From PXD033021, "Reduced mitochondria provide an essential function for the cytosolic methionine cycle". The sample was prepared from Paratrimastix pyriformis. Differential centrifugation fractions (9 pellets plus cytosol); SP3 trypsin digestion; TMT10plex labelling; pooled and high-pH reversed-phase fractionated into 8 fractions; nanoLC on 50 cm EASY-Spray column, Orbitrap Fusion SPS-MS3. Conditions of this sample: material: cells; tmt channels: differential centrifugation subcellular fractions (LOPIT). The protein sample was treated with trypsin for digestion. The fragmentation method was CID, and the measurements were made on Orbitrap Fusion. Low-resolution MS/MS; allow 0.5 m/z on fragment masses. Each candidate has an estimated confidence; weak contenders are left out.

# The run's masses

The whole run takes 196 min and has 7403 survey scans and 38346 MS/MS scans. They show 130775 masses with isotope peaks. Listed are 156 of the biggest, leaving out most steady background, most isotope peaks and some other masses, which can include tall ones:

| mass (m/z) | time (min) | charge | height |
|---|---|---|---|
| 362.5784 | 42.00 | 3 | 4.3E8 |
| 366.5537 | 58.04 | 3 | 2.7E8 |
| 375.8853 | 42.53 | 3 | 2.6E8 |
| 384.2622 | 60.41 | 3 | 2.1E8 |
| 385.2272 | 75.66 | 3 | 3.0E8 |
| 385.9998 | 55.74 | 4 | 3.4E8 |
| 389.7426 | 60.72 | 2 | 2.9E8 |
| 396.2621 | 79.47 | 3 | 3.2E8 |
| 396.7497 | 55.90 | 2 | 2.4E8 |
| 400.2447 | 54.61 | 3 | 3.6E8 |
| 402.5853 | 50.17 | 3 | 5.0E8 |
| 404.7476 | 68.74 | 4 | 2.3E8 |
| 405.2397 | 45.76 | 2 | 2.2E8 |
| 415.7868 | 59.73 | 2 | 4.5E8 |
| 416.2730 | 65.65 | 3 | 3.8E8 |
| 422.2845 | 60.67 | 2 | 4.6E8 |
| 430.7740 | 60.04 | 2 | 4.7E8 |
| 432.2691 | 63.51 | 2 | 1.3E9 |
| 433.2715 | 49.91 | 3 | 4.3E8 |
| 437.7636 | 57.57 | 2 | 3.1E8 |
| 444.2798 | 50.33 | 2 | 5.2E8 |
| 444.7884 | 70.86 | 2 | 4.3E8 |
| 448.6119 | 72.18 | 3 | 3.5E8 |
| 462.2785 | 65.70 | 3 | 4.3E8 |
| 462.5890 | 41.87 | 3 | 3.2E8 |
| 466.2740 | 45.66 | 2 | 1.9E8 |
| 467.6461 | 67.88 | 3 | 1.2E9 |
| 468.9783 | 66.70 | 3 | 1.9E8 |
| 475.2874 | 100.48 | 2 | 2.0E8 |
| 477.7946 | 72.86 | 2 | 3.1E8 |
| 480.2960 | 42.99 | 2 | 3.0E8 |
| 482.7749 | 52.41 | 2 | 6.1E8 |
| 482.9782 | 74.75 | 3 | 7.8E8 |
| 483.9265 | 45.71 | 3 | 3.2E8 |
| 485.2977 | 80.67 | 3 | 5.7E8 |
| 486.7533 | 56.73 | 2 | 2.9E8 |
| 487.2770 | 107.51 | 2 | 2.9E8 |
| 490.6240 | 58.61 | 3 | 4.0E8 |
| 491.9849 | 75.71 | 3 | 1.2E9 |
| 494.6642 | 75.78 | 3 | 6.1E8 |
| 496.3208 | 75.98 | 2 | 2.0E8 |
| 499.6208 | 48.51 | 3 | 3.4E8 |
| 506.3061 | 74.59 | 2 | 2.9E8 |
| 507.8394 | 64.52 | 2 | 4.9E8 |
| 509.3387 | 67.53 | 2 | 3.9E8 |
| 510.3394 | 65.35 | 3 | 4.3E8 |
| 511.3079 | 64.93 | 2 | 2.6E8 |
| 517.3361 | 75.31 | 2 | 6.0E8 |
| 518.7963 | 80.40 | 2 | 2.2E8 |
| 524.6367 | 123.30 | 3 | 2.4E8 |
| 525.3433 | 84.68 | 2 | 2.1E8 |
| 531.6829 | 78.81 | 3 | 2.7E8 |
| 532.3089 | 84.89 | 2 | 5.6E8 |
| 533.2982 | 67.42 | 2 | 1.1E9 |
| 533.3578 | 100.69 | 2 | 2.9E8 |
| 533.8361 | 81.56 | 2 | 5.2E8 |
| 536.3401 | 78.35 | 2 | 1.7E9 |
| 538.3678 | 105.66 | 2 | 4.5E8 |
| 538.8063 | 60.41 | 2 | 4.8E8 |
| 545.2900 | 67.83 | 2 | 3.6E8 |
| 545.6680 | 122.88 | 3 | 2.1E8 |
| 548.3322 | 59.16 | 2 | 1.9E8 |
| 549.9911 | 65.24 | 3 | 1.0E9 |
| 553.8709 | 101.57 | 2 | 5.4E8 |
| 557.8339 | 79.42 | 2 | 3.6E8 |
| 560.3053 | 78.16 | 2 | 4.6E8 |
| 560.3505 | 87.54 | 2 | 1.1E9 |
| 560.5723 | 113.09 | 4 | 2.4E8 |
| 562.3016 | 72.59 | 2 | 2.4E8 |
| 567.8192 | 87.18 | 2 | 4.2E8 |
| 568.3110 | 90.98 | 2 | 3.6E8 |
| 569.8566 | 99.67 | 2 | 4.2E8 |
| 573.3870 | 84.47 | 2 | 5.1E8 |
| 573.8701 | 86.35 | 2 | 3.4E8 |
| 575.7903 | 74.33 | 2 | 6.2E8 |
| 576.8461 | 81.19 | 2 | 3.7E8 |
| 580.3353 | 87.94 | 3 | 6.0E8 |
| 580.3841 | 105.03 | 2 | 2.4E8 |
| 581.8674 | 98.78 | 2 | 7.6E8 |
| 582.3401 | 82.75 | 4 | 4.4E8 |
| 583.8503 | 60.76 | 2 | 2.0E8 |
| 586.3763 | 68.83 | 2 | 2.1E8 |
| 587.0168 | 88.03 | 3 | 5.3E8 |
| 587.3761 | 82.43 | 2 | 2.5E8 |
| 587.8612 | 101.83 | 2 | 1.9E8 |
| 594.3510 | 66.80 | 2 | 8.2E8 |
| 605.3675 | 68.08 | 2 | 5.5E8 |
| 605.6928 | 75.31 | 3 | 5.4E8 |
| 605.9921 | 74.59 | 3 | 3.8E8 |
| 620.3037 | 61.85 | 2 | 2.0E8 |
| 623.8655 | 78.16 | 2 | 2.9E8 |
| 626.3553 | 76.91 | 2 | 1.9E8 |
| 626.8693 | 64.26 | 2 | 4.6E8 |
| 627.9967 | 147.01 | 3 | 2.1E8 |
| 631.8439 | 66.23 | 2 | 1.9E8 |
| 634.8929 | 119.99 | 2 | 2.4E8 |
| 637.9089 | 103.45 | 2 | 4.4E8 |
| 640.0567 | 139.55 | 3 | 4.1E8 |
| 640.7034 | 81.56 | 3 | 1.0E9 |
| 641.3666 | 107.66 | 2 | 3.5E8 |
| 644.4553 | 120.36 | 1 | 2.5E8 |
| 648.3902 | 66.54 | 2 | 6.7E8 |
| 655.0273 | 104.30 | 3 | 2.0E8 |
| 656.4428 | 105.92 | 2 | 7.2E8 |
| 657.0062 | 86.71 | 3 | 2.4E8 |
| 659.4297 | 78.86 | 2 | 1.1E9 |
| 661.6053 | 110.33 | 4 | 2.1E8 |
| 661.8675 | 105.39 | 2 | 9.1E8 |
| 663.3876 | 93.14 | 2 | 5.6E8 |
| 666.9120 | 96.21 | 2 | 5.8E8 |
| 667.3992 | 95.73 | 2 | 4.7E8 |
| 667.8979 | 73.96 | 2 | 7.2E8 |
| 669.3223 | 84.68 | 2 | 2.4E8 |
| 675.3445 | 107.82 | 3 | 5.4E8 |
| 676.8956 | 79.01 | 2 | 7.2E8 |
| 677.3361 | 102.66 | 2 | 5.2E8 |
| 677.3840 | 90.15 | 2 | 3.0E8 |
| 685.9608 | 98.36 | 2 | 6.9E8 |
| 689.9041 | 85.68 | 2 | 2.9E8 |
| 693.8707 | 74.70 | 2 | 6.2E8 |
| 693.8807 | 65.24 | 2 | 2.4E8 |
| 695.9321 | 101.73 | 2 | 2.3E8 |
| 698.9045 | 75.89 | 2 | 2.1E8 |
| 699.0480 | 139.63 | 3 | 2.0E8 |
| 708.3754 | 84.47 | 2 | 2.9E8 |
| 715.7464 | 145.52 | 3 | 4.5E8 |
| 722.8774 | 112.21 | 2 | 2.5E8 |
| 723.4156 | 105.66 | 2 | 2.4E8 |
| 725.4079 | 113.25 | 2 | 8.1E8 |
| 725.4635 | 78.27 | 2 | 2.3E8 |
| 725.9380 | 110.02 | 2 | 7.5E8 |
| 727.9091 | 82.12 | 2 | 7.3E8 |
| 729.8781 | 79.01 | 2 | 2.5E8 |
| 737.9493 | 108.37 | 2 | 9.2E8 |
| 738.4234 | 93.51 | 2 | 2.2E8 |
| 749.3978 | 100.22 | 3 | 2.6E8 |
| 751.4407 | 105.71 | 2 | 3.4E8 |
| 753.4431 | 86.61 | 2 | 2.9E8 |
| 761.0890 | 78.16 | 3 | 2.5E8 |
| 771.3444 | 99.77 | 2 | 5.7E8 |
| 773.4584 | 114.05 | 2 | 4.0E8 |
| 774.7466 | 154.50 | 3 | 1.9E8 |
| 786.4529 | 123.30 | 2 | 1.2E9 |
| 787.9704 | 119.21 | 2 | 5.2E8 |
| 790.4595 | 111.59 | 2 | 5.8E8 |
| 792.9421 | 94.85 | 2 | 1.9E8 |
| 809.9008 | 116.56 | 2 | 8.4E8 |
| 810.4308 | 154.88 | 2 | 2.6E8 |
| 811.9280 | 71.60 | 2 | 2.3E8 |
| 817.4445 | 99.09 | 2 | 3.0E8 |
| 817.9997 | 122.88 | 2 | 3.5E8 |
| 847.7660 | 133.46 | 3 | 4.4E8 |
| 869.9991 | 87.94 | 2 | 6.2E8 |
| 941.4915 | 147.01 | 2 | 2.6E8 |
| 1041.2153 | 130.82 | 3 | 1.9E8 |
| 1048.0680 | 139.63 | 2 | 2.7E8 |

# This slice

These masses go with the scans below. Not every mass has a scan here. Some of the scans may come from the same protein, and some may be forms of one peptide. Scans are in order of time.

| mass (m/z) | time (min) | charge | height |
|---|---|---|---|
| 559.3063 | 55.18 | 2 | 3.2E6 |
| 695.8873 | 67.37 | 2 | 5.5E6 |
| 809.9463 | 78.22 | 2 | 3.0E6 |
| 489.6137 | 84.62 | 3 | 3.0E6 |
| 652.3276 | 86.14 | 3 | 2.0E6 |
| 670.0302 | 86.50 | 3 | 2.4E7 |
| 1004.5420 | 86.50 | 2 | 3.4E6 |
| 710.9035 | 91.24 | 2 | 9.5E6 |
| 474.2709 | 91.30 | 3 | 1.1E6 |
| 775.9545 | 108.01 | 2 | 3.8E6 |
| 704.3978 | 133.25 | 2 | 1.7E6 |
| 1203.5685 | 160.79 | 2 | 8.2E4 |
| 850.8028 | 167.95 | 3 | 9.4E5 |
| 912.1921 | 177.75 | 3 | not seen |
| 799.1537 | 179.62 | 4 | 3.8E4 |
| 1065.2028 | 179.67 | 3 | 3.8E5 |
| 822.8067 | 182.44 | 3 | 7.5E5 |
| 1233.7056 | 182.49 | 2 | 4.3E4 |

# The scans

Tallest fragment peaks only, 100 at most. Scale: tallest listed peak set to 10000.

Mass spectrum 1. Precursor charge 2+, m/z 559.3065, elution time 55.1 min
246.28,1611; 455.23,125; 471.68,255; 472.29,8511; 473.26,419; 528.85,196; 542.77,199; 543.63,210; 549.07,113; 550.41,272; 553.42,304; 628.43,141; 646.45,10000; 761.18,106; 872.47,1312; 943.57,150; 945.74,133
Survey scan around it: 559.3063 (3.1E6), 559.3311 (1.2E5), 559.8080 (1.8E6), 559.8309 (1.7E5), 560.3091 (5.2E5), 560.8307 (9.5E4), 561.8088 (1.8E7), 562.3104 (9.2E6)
Candidate: (tmt)-SLTDPEAR, probable, 90%
Source protein: Sister chromatid cohesion protein PDS5 B-B (PAPYR_274, A0ABQ8UVB2)
Fragment assignments:
246.28,y(2)
472.29,y(4)
473.26,y(4) iso1
550.41,p-H2O^2+
628.43,b(4)-H2O
646.45,b(4)
872.47,b(6)
943.57,b(7)

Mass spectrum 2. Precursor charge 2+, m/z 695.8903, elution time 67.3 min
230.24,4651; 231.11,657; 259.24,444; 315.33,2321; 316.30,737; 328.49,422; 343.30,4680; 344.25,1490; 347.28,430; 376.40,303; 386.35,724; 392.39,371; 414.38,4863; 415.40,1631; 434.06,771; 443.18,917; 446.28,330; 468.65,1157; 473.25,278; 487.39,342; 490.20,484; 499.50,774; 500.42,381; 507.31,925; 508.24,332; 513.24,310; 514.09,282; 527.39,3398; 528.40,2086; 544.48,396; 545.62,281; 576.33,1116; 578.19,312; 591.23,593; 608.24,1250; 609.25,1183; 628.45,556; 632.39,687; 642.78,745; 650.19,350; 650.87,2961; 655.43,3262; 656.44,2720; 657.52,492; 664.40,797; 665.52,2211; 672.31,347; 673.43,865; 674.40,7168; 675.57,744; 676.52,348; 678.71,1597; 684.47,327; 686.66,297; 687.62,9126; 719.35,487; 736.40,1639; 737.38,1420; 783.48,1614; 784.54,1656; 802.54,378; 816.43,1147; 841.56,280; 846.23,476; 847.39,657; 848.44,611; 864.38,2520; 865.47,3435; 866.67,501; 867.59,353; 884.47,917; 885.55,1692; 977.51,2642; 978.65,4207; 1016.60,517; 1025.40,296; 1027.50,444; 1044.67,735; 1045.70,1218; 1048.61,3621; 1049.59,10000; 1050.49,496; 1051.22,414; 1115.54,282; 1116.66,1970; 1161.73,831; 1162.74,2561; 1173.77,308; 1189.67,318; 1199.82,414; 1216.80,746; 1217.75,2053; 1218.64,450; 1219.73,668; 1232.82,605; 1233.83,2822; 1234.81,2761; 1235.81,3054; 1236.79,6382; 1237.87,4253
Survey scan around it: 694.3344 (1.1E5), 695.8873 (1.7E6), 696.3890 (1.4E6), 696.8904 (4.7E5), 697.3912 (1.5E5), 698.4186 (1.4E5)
Candidate: (tmt)-LALQQTC(cam)ATR, secure, 99%
Source protein: Sister chromatid cohesion protein PDS5 B-B (PAPYR_274, A0ABQ8UVB2)
Fragment assignments:
259.24,y(2)-NH3
315.33,a(1)
343.30,b(1)
347.28,y(3)
386.35,a(2)
414.38,b(2)
415.40,b(2) iso1
490.20,y(4)-NH3
499.50,a(3)
507.31,y(4)
508.24,y(4) iso1
527.39,b(3)
608.24,y(5)
655.43,b(4)
719.35,y(6)-NH3
736.40,y(6)
783.48,b(5)
847.39,y(7)-NH3
864.38,y(7)
884.47,b(6)
977.51,y(8)
1016.60,a(7)
1027.50,b(7)-NH3
1044.67,b(7)
1048.61,y(9)
1115.54,b(8)
1216.80,b(9)

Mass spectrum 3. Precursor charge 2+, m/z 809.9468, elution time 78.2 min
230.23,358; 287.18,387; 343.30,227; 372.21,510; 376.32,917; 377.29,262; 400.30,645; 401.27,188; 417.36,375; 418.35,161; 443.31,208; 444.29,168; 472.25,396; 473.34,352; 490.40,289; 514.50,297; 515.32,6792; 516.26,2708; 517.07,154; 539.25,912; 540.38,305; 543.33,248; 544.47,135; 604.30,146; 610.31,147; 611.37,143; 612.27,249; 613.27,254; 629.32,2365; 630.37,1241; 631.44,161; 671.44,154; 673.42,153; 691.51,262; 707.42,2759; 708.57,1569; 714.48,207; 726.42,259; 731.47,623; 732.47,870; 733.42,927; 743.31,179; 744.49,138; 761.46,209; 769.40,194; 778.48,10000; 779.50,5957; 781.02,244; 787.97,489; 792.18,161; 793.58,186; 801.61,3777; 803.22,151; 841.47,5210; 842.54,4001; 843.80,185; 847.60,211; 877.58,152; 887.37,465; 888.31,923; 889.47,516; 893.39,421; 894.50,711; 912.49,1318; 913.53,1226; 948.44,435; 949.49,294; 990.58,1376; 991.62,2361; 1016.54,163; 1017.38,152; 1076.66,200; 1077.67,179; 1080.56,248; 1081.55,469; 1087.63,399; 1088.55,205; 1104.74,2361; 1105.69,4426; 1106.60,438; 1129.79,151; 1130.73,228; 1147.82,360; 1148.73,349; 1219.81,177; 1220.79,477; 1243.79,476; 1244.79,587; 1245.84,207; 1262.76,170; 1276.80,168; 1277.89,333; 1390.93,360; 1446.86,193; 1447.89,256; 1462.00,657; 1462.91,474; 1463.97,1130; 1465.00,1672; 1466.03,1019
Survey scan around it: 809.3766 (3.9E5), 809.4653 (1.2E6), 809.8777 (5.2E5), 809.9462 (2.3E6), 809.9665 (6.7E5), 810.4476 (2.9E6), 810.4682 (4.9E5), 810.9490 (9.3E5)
Candidate: (tmt)-GLDNPDAPAYK(tmt), secure, 99%
Source protein: Sister chromatid cohesion protein PDS5 B-B (PAPYR_274, A0ABQ8UVB2)
Fragment assignments:
287.18,b(1)
372.21,a(2)
376.32,y(1)
377.29,y(1) iso1
400.30,b(2)
401.27,b(2) iso1
515.32,b(3)
516.26,b(3) iso1
539.25,y(2)
540.38,y(2) iso1
612.27,b(4)-NH3
629.32,b(4)
630.37,b(4) iso1
707.42,y(4)
708.57,y(4) iso1
726.42,b(5)
761.46,y(5)-NH3
778.48,y(5)
779.50,y(5) iso1
841.47,b(6)
894.50,b(7)-H2O
912.49,b(7)
990.58,y(7)
991.62,b(8)-H2O
1080.56,b(9)
1087.63,y(8)-NH3
1088.55,y(8)-NH3 iso1
1104.74,y(8)

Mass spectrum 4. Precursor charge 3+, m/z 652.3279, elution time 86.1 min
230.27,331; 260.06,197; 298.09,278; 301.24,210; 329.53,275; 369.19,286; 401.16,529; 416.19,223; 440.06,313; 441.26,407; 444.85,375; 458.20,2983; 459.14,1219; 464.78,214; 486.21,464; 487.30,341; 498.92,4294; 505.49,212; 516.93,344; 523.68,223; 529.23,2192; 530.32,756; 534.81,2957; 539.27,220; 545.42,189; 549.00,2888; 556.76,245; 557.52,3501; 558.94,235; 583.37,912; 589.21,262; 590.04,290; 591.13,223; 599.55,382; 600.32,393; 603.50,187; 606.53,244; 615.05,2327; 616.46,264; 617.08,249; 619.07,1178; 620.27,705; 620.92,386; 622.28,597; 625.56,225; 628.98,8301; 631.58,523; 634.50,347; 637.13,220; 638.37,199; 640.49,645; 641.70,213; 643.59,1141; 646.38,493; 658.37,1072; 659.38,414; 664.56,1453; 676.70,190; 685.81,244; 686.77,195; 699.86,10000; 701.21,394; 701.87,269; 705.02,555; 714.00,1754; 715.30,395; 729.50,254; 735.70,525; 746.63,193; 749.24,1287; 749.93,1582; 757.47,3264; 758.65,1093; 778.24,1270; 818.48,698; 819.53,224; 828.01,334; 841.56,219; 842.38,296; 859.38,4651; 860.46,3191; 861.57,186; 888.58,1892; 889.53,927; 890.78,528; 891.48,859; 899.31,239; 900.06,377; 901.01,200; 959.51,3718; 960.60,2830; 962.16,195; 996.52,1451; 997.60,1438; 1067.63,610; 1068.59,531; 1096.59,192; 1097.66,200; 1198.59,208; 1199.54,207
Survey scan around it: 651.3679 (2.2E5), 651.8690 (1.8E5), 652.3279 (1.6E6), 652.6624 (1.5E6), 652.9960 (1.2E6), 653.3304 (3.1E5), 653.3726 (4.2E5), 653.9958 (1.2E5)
Candidate: (tmt)-ALDEVMAHC(cam)AAVGPER, secure, 99%
Source protein: Sister chromatid cohesion protein PDS5 B-B (PAPYR_274, A0ABQ8UVB2)
Fragment assignments:
301.24,b(1)
401.16,y(3)
458.20,y(4)
459.14,y(4) iso1
498.92,y(9)^2+
529.23,b(3)
530.32,b(3) iso1
549.00,b(8)^2+
557.52,y(5)
628.98,b(9)^2+
658.37,b(4)
659.38,b(4) iso1
664.56,b(10)^2+
699.86,b(11)^2+
714.00,y(13)^2+
749.24,b(12)^2+
757.47,b(5)
758.65,b(5) iso1
778.24,b(13)^2+
828.01,y(15)^2+
859.38,y(8)
860.46,y(8) iso1
888.58,b(6)
889.53,b(6) iso1
959.51,b(7)
960.60,b(7) iso1
996.52,y(9)
1067.63,y(10)
1096.59,b(8)
1198.59,y(11)

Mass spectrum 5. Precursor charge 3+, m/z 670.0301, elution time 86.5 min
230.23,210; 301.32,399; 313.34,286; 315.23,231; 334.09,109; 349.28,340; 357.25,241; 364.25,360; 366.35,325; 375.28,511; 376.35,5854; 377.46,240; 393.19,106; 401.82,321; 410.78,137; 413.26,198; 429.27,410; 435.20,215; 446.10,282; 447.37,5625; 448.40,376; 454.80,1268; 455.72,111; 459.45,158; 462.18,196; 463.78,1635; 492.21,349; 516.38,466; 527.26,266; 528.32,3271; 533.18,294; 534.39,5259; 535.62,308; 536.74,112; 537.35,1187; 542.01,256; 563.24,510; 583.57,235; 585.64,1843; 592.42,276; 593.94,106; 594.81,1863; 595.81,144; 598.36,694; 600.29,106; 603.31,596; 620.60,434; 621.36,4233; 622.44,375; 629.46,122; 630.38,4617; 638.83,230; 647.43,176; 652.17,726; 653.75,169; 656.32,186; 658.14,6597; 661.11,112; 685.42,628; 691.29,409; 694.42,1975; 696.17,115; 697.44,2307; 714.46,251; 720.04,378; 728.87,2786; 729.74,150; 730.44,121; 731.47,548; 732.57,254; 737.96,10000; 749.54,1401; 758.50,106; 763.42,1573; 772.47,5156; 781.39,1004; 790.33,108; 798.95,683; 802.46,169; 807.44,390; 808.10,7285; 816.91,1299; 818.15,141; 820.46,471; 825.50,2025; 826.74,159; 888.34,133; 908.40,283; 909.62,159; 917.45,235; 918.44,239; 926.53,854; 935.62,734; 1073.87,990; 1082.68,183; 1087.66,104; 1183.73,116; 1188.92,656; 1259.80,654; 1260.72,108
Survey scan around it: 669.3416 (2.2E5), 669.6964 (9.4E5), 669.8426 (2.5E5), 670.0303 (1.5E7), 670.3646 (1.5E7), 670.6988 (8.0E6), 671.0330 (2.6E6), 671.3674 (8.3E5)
Candidate: (tmt)-APEAVQTFDAQSSAK(tmt), secure, 99%
Source protein: Coronin (PAPYR_8225, A0ABQ8UB24)
Fragment assignments:
301.32,b(1)
375.28,y(5)^2+
376.35,y(1)
377.46,y(1) iso1
447.37,y(2)
448.40,y(2) iso1
454.80,b(7)-H2O^2+
463.78,b(7)^2+
516.38,y(3)-H2O
527.26,b(3)
528.32,b(8)-H2O^2+
534.39,y(3)
537.35,b(8)^2+
542.01,y(8)^2+
592.42,y(9)^2+
594.81,b(9)^2+
598.36,b(4)
621.36,y(4)
622.44,y(4) iso1
630.38,b(10)^2+
685.42,b(11)-H2O^2+
694.42,b(11)^2+
697.44,b(5)
728.87,b(12)-H2O^2+
731.47,y(5)-H2O
732.57,y(5)-H2O iso1
737.96,b(12)^2+
749.54,y(5)
772.47,b(13)-H2O^2+
781.39,b(13)^2+
808.10,b(14)-H2O^2+
816.91,b(14)^2+
820.46,y(6)
825.50,b(6)
926.53,b(7)
935.62,y(7)
1259.80,b(10)
1260.72,b(10) iso1

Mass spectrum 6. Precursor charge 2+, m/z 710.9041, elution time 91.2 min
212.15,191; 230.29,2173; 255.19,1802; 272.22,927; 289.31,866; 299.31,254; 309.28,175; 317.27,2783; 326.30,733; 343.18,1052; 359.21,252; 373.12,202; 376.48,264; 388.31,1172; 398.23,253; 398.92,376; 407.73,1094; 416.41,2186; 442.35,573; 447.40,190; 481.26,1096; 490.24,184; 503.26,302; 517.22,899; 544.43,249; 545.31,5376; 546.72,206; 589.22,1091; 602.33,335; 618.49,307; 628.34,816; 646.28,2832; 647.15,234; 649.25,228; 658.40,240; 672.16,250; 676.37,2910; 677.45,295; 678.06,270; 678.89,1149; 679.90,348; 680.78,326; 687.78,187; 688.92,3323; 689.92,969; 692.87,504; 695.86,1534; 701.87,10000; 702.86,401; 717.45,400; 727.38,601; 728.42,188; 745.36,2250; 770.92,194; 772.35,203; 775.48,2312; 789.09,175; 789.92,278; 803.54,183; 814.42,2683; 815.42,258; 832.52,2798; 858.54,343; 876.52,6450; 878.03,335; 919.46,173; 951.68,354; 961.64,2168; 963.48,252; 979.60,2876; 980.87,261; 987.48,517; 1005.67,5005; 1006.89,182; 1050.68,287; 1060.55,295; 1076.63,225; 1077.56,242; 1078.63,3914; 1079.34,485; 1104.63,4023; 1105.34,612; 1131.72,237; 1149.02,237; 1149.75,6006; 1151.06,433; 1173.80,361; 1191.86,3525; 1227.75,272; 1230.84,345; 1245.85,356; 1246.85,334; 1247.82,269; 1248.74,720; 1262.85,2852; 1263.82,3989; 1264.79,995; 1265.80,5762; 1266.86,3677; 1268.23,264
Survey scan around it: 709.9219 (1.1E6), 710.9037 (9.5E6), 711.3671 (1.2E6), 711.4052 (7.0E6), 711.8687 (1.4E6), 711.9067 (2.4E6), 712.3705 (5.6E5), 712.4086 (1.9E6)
Candidate: (tmt)-SVETVSFVAPR, secure, 99%
Source protein: Coronin (PAPYR_8225, A0ABQ8UB24)
Fragment assignments:
255.19,y(2)-NH3
272.22,y(2)
289.31,a(1)
317.27,b(1)
326.30,y(3)-NH3
343.18,y(3)
388.31,a(2)
398.23,b(2)-H2O
416.41,b(2)
442.35,y(4)
503.26,y(9)^2+
517.22,a(3)
545.31,b(3)
618.49,a(4)
628.34,b(4)-H2O
646.28,b(4)
647.15,b(4) iso1
658.40,y(6)-H2O
676.37,y(6)
677.45,y(6) iso1
701.87,p-H2O^2+
717.45,a(5)
727.38,b(5)-H2O
745.36,b(5)
775.48,y(7)
814.42,b(6)-H2O
815.42,b(6)-H2O iso1
832.52,b(6)
858.54,y(8)-H2O
876.52,y(8)
961.64,b(7)-H2O
979.60,b(7)
987.48,y(9)-H2O
1005.67,y(9)
1050.68,a(8)
1060.55,b(8)-H2O
1078.63,b(8)
1104.63,y(10)
1131.72,b(9)-H2O
1149.75,b(9)

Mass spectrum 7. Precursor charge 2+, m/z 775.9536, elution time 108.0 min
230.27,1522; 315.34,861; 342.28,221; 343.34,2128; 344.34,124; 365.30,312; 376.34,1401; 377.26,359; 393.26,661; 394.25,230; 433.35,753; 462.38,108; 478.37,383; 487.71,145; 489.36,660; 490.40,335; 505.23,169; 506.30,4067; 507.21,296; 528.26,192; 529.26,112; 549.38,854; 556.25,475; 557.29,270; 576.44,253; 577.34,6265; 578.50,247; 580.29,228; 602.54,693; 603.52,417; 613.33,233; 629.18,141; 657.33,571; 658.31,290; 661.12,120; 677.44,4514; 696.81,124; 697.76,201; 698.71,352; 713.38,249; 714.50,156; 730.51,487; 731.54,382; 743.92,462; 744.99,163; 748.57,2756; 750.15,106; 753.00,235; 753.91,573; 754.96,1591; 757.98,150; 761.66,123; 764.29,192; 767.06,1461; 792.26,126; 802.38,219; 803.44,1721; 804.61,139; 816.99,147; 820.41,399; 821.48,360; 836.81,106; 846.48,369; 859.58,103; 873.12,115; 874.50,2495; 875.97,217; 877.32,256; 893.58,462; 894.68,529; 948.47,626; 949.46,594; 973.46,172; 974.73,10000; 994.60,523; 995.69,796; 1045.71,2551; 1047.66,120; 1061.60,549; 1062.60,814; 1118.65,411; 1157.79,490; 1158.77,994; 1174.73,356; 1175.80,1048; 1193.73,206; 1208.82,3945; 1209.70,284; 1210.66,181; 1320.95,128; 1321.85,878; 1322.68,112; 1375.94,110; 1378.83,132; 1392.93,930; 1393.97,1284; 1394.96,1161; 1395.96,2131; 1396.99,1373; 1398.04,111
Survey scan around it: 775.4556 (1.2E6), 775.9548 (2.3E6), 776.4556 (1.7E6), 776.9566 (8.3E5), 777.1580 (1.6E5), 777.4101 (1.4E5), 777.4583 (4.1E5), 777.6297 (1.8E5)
Candidate: (tmt)-IYAPEAPFGK(tmt), secure, 99%
Source protein: Sister chromatid cohesion protein PDS5 B-B (PAPYR_274, A0ABQ8UVB2)
Fragment assignments:
315.34,a(1)
343.34,b(1)
376.34,y(1)
377.26,y(1) iso1
433.35,y(2)
478.37,a(2)
506.30,b(2)
507.21,b(2) iso1
549.38,a(3)
577.34,b(3)
578.50,b(3) iso1
580.29,y(3)
677.44,y(4)
730.51,y(5)-H2O
748.57,y(5)
767.06,p-H2O^2+
803.44,b(5)
804.61,b(5) iso1
874.50,b(6)
974.73,y(7)
1045.71,y(8)
1118.65,b(8)
1157.79,b(9)-H2O
1175.80,b(9)
1208.82,y(9)
1209.70,y(9) iso1

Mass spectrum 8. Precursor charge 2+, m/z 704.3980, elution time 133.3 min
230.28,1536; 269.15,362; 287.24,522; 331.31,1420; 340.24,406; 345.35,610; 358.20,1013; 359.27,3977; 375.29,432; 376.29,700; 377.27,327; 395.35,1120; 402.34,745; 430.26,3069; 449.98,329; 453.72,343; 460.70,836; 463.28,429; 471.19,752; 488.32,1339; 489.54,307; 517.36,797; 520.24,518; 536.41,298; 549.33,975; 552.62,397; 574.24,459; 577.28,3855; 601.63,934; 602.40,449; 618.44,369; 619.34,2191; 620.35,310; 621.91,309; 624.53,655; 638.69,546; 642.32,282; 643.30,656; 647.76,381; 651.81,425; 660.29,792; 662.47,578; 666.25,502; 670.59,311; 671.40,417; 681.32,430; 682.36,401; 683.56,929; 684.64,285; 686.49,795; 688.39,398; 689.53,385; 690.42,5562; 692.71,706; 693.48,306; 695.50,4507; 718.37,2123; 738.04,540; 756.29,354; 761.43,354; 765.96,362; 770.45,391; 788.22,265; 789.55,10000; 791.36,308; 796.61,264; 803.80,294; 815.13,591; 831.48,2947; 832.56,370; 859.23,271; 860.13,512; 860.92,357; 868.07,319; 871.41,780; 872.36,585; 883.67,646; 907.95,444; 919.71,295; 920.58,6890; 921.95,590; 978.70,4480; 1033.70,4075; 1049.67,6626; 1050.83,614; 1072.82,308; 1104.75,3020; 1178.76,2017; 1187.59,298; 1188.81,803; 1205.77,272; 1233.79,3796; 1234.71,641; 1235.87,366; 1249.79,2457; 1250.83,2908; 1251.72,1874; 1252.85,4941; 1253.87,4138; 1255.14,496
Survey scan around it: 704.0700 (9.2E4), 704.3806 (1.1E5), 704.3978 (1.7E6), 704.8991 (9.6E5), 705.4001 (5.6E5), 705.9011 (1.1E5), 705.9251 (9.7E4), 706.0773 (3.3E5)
Candidate: (tmt)-EAFLVMLAER, secure, 99%
Source protein: Sister chromatid cohesion protein PDS5 B-B (PAPYR_274, A0ABQ8UVB2)
Fragment assignments:
287.24,y(2)-NH3
331.31,a(1)
358.20,y(3)-NH3
359.27,b(1)
375.29,y(3)
402.34,a(2)
430.26,b(2)
488.32,y(4)
549.33,a(3)
577.28,b(3)
619.34,y(5)
620.35,y(5) iso1
662.47,a(4)
690.42,b(4)
695.50,p-H2O^2+
718.37,y(6)
789.55,b(5)
831.48,y(7)
832.56,y(7) iso1
920.58,b(6)
978.70,y(8)
1033.70,b(7)
1049.67,y(9)
1050.83,y(9) iso1
1104.75,b(8)
1205.77,a(9)
1233.79,b(9)
1234.71,b(9) iso1

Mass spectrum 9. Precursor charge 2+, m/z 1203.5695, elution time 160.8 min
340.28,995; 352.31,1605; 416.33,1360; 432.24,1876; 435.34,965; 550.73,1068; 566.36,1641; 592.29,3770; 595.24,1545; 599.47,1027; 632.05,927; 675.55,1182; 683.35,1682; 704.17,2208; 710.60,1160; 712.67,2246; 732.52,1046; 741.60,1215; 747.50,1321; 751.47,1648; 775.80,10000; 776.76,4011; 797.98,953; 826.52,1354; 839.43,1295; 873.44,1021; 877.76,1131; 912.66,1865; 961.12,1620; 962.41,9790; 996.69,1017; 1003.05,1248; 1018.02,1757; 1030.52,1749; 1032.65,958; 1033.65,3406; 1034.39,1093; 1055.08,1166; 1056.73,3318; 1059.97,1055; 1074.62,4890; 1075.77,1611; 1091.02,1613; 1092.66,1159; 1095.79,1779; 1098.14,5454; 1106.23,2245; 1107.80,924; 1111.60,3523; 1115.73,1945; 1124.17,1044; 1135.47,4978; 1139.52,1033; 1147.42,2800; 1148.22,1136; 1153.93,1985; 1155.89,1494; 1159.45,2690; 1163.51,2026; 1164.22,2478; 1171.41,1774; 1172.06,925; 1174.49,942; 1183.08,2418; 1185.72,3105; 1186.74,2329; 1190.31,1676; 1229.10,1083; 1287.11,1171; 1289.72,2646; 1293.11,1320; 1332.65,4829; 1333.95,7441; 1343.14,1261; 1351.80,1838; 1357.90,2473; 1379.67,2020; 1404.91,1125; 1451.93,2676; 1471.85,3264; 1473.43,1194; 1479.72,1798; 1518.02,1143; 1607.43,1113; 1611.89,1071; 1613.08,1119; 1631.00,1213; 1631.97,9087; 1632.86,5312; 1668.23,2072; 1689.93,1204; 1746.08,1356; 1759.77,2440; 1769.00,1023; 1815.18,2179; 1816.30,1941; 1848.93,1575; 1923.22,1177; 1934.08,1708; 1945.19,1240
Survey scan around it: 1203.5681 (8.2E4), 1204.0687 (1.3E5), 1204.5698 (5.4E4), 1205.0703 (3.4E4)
Candidate: (tmt)-AMC(cam)FGC(cam)TC(cam)DALDGALVFLR, favoured, 65%
Source protein: Sister chromatid cohesion protein PDS5 B-B (PAPYR_274, A0ABQ8UVB2), if the peptide is right
Fragment assignments:
432.24,b(2)
435.34,y(3)
592.29,b(3)
675.55,y(12)^2+
775.80,y(7)
776.76,y(7) iso1
1074.62,y(10)
1075.77,y(10) iso1
1332.65,b(9)
1631.97,b(12)
1632.86,b(12) iso1
1759.77,b(14)
1815.18,y(16)
1816.30,y(16) iso1

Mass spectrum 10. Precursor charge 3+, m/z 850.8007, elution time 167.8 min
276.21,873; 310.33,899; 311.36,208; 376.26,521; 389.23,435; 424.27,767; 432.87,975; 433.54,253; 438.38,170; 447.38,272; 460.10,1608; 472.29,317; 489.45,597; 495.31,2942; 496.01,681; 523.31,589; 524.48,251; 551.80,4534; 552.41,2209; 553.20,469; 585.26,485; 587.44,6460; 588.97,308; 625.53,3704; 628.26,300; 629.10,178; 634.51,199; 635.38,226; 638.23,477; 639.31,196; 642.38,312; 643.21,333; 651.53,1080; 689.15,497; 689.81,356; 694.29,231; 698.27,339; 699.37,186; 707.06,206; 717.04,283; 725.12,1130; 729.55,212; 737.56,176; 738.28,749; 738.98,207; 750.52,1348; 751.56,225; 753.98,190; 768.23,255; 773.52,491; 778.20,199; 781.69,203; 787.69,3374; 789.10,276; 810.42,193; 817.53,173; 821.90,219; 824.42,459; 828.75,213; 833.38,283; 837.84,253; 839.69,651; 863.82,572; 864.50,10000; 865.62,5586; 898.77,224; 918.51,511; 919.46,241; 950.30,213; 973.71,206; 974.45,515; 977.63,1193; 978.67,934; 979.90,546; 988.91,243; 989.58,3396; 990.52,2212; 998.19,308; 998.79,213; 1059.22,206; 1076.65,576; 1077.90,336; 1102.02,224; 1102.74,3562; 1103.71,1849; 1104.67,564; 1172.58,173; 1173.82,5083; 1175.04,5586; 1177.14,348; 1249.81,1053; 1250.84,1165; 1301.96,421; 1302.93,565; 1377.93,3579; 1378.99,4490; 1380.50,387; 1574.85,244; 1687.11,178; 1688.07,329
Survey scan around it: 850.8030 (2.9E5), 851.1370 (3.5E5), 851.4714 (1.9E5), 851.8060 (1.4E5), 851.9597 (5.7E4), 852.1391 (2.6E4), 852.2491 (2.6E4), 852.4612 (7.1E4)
Candidate: (tmt)-ELYDPAAIFQPVLPEDFK(tmt), secure, 99%
Source protein: Sister chromatid cohesion protein PDS5 B-B (PAPYR_274, A0ABQ8UVB2)
Fragment assignments:
432.87,y(5)^2+
460.10,b(6)^2+
489.45,y(6)^2+
495.31,b(7)^2+
587.44,y(8)^2+
625.53,b(9)^2+
635.38,b(3)
651.53,y(9)^2+
725.12,y(10)^2+
750.52,b(4)
751.56,b(4) iso1
781.69,y(11)^2+
787.69,b(12)^2+
864.50,y(5)
865.62,y(5) iso1
918.51,b(6)
919.46,b(6) iso1
977.63,y(6)
978.67,y(6) iso1
989.58,b(7)
990.52,b(7) iso1
1076.65,y(7)
1102.74,b(8)
1103.71,b(8) iso1
1173.82,y(8)
1249.81,b(9)
1301.96,y(9)
1377.93,b(10)
1687.11,b(13)

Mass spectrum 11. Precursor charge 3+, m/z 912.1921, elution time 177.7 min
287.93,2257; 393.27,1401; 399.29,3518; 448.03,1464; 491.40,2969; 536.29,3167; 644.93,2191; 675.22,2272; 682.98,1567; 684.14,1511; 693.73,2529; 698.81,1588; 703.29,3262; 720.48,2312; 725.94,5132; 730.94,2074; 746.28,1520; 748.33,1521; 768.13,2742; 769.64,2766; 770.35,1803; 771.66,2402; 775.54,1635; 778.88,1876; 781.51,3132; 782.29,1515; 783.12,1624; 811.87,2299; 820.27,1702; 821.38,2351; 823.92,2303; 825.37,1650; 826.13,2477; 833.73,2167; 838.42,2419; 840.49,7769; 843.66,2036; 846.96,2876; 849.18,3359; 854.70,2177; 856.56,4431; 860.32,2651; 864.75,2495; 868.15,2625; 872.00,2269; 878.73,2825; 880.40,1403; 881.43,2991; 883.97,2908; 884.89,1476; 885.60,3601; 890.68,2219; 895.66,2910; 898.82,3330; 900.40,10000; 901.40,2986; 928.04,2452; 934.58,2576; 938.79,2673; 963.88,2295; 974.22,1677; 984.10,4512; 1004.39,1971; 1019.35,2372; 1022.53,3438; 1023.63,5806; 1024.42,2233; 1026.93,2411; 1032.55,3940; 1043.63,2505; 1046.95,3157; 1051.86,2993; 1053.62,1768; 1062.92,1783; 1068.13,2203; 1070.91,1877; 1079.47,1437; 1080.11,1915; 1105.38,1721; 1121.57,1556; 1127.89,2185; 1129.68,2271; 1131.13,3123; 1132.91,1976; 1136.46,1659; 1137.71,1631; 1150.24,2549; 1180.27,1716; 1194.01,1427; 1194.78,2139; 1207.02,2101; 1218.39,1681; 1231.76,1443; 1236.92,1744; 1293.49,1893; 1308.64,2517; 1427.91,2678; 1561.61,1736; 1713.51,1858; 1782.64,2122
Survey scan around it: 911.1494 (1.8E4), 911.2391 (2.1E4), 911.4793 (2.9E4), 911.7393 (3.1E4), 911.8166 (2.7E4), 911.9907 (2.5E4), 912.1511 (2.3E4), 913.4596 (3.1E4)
Candidate: unassigned

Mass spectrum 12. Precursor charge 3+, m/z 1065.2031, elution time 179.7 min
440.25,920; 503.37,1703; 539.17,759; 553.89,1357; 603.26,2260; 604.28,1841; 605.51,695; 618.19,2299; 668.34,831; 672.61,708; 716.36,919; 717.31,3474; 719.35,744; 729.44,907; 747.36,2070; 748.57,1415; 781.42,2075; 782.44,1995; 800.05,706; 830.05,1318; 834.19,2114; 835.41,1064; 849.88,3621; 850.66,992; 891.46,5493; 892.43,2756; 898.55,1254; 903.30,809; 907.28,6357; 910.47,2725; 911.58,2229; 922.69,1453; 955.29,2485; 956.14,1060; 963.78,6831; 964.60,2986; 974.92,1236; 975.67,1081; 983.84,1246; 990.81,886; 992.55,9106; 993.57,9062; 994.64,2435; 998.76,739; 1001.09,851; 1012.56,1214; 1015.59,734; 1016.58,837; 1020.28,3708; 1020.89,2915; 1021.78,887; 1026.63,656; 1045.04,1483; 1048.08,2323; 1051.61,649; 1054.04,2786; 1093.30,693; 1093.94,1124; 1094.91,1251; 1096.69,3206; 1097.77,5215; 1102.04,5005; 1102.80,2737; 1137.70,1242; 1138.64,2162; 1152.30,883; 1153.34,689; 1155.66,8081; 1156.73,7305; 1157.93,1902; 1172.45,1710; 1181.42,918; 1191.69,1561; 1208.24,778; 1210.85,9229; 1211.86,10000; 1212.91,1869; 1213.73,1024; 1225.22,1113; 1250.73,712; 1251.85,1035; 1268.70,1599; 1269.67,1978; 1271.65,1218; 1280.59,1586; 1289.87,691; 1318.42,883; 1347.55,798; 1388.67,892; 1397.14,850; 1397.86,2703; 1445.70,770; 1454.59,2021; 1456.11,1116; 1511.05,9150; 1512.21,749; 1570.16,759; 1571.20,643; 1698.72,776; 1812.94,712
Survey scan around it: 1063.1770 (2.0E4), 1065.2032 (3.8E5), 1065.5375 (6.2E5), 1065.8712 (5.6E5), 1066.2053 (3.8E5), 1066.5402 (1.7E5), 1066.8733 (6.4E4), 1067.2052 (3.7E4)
Candidate: (tmt)-PILDIEWNPFNEDLLYTGSEDTNIR, secure, 99%
Source protein: Coronin (PAPYR_8225, A0ABQ8UB24)
Fragment assignments:
440.25,b(2)
503.37,y(4)
668.34,b(4)
729.44,y(6)-H2O
747.36,y(6)
781.42,b(5)
849.88,b(12)^2+
891.46,y(8)
892.43,y(8) iso1
907.28,b(13)^2+
910.47,b(6)
963.78,b(14)^2+
992.55,y(9)
1020.28,b(15)^2+
1096.69,b(7)
1102.04,b(16)^2+
1152.30,b(17)^2+
1155.66,y(10)
1156.73,y(10) iso1
1210.85,b(8)
1250.73,y(11)-H2O
1268.70,y(11)
1289.87,b(9)-H2O
1812.94,b(13)

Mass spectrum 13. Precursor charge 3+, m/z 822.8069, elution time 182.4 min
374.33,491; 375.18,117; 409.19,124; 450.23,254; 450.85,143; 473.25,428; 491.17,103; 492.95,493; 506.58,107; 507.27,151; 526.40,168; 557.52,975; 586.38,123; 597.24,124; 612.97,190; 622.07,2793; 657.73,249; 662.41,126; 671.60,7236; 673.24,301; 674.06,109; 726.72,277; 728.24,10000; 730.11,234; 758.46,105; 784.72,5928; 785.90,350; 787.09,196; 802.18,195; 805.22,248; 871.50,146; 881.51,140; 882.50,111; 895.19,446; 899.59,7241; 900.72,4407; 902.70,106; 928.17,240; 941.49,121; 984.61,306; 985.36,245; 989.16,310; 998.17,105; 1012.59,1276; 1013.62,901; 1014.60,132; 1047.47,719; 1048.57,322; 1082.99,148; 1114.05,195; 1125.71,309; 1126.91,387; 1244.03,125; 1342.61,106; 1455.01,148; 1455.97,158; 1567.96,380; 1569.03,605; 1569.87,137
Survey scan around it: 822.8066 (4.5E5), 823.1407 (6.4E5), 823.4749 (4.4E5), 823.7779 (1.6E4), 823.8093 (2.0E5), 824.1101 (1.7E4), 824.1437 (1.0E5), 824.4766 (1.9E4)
Candidate: (tmt)-GLTEQLLEEVLLPESLVAQR, secure, 99%
Source protein: Sister chromatid cohesion protein PDS5 B-B (PAPYR_274, A0ABQ8UVB2)
Fragment assignments:
374.33,y(3)
375.18,y(3) iso1
450.23,y(8)^2+
473.25,y(4)
492.95,b(7)^2+
557.52,b(8)^2+
622.07,b(9)^2+
671.60,b(10)^2+
728.24,b(11)^2+
784.72,b(12)^2+
899.59,y(8)
900.72,y(8) iso1
984.61,b(7)
1012.59,y(9)
1013.62,y(9) iso1
1125.71,y(10)
1567.96,b(12)

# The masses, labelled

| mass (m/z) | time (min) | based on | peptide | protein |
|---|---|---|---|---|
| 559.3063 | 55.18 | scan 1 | (tmt)-SLTDPEAR | Sister chromatid cohesion protein PDS5 B-B (A0ABQ8UVB2) |
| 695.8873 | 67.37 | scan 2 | (tmt)-LALQQTC(cam)ATR | Sister chromatid cohesion protein PDS5 B-B (A0ABQ8UVB2) |
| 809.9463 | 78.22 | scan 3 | (tmt)-GLDNPDAPAYK(tmt) | Sister chromatid cohesion protein PDS5 B-B (A0ABQ8UVB2) |
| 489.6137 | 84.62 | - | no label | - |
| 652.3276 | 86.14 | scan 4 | (tmt)-ALDEVMAHC(cam)AAVGPER | Sister chromatid cohesion protein PDS5 B-B (A0ABQ8UVB2) |
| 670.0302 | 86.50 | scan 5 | (tmt)-APEAVQTFDAQSSAK(tmt) | Coronin (A0ABQ8UB24) |
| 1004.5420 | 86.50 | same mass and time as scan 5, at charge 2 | (tmt)-APEAVQTFDAQSSAK(tmt) | Coronin (A0ABQ8UB24) |
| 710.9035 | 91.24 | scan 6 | (tmt)-SVETVSFVAPR | Coronin (A0ABQ8UB24) |
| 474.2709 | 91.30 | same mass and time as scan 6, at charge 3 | (tmt)-SVETVSFVAPR | Coronin (A0ABQ8UB24) |
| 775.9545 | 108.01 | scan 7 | (tmt)-IYAPEAPFGK(tmt) | Sister chromatid cohesion protein PDS5 B-B (A0ABQ8UVB2) |
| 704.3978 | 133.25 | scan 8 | (tmt)-EAFLVMLAER | Sister chromatid cohesion protein PDS5 B-B (A0ABQ8UVB2) |
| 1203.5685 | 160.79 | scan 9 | (tmt)-AMC(cam)FGC(cam)TC(cam)DALDGALVFLR (uncertain) | Sister chromatid cohesion protein PDS5 B-B (A0ABQ8UVB2), if the peptide is right |
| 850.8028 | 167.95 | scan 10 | (tmt)-ELYDPAAIFQPVLPEDFK(tmt) | Sister chromatid cohesion protein PDS5 B-B (A0ABQ8UVB2) |
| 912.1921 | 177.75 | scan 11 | no label | - |
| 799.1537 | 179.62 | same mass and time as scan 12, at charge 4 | (tmt)-PILDIEWNPFNEDLLYTGSEDTNIR | Coronin (A0ABQ8UB24) |
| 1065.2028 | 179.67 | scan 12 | (tmt)-PILDIEWNPFNEDLLYTGSEDTNIR | Coronin (A0ABQ8UB24) |
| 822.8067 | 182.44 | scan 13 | (tmt)-GLTEQLLEEVLLPESLVAQR | Sister chromatid cohesion protein PDS5 B-B (A0ABQ8UVB2) |
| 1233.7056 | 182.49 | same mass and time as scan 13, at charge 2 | (tmt)-GLTEQLLEEVLLPESLVAQR | Sister chromatid cohesion protein PDS5 B-B (A0ABQ8UVB2) |

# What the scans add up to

- Scans 1, 2, 3, 4, 7, 8, 10 and 13: 8 peptides of Sister chromatid cohesion protein PDS5 B-B (PAPYR_274, A0ABQ8UVB2). These scans cover residues 76-85, 101-111, 520-547, 813-828, 1323-1332, 1363-1372 and 1584-1601 of its 1947 residues. Scan 9 may belong here too.
- Scans 5, 6 and 12: 3 peptides of Coronin (PAPYR_8225, A0ABQ8UB24). These scans cover residues 126-150, 249-263 and 386-396 of its 513 residues.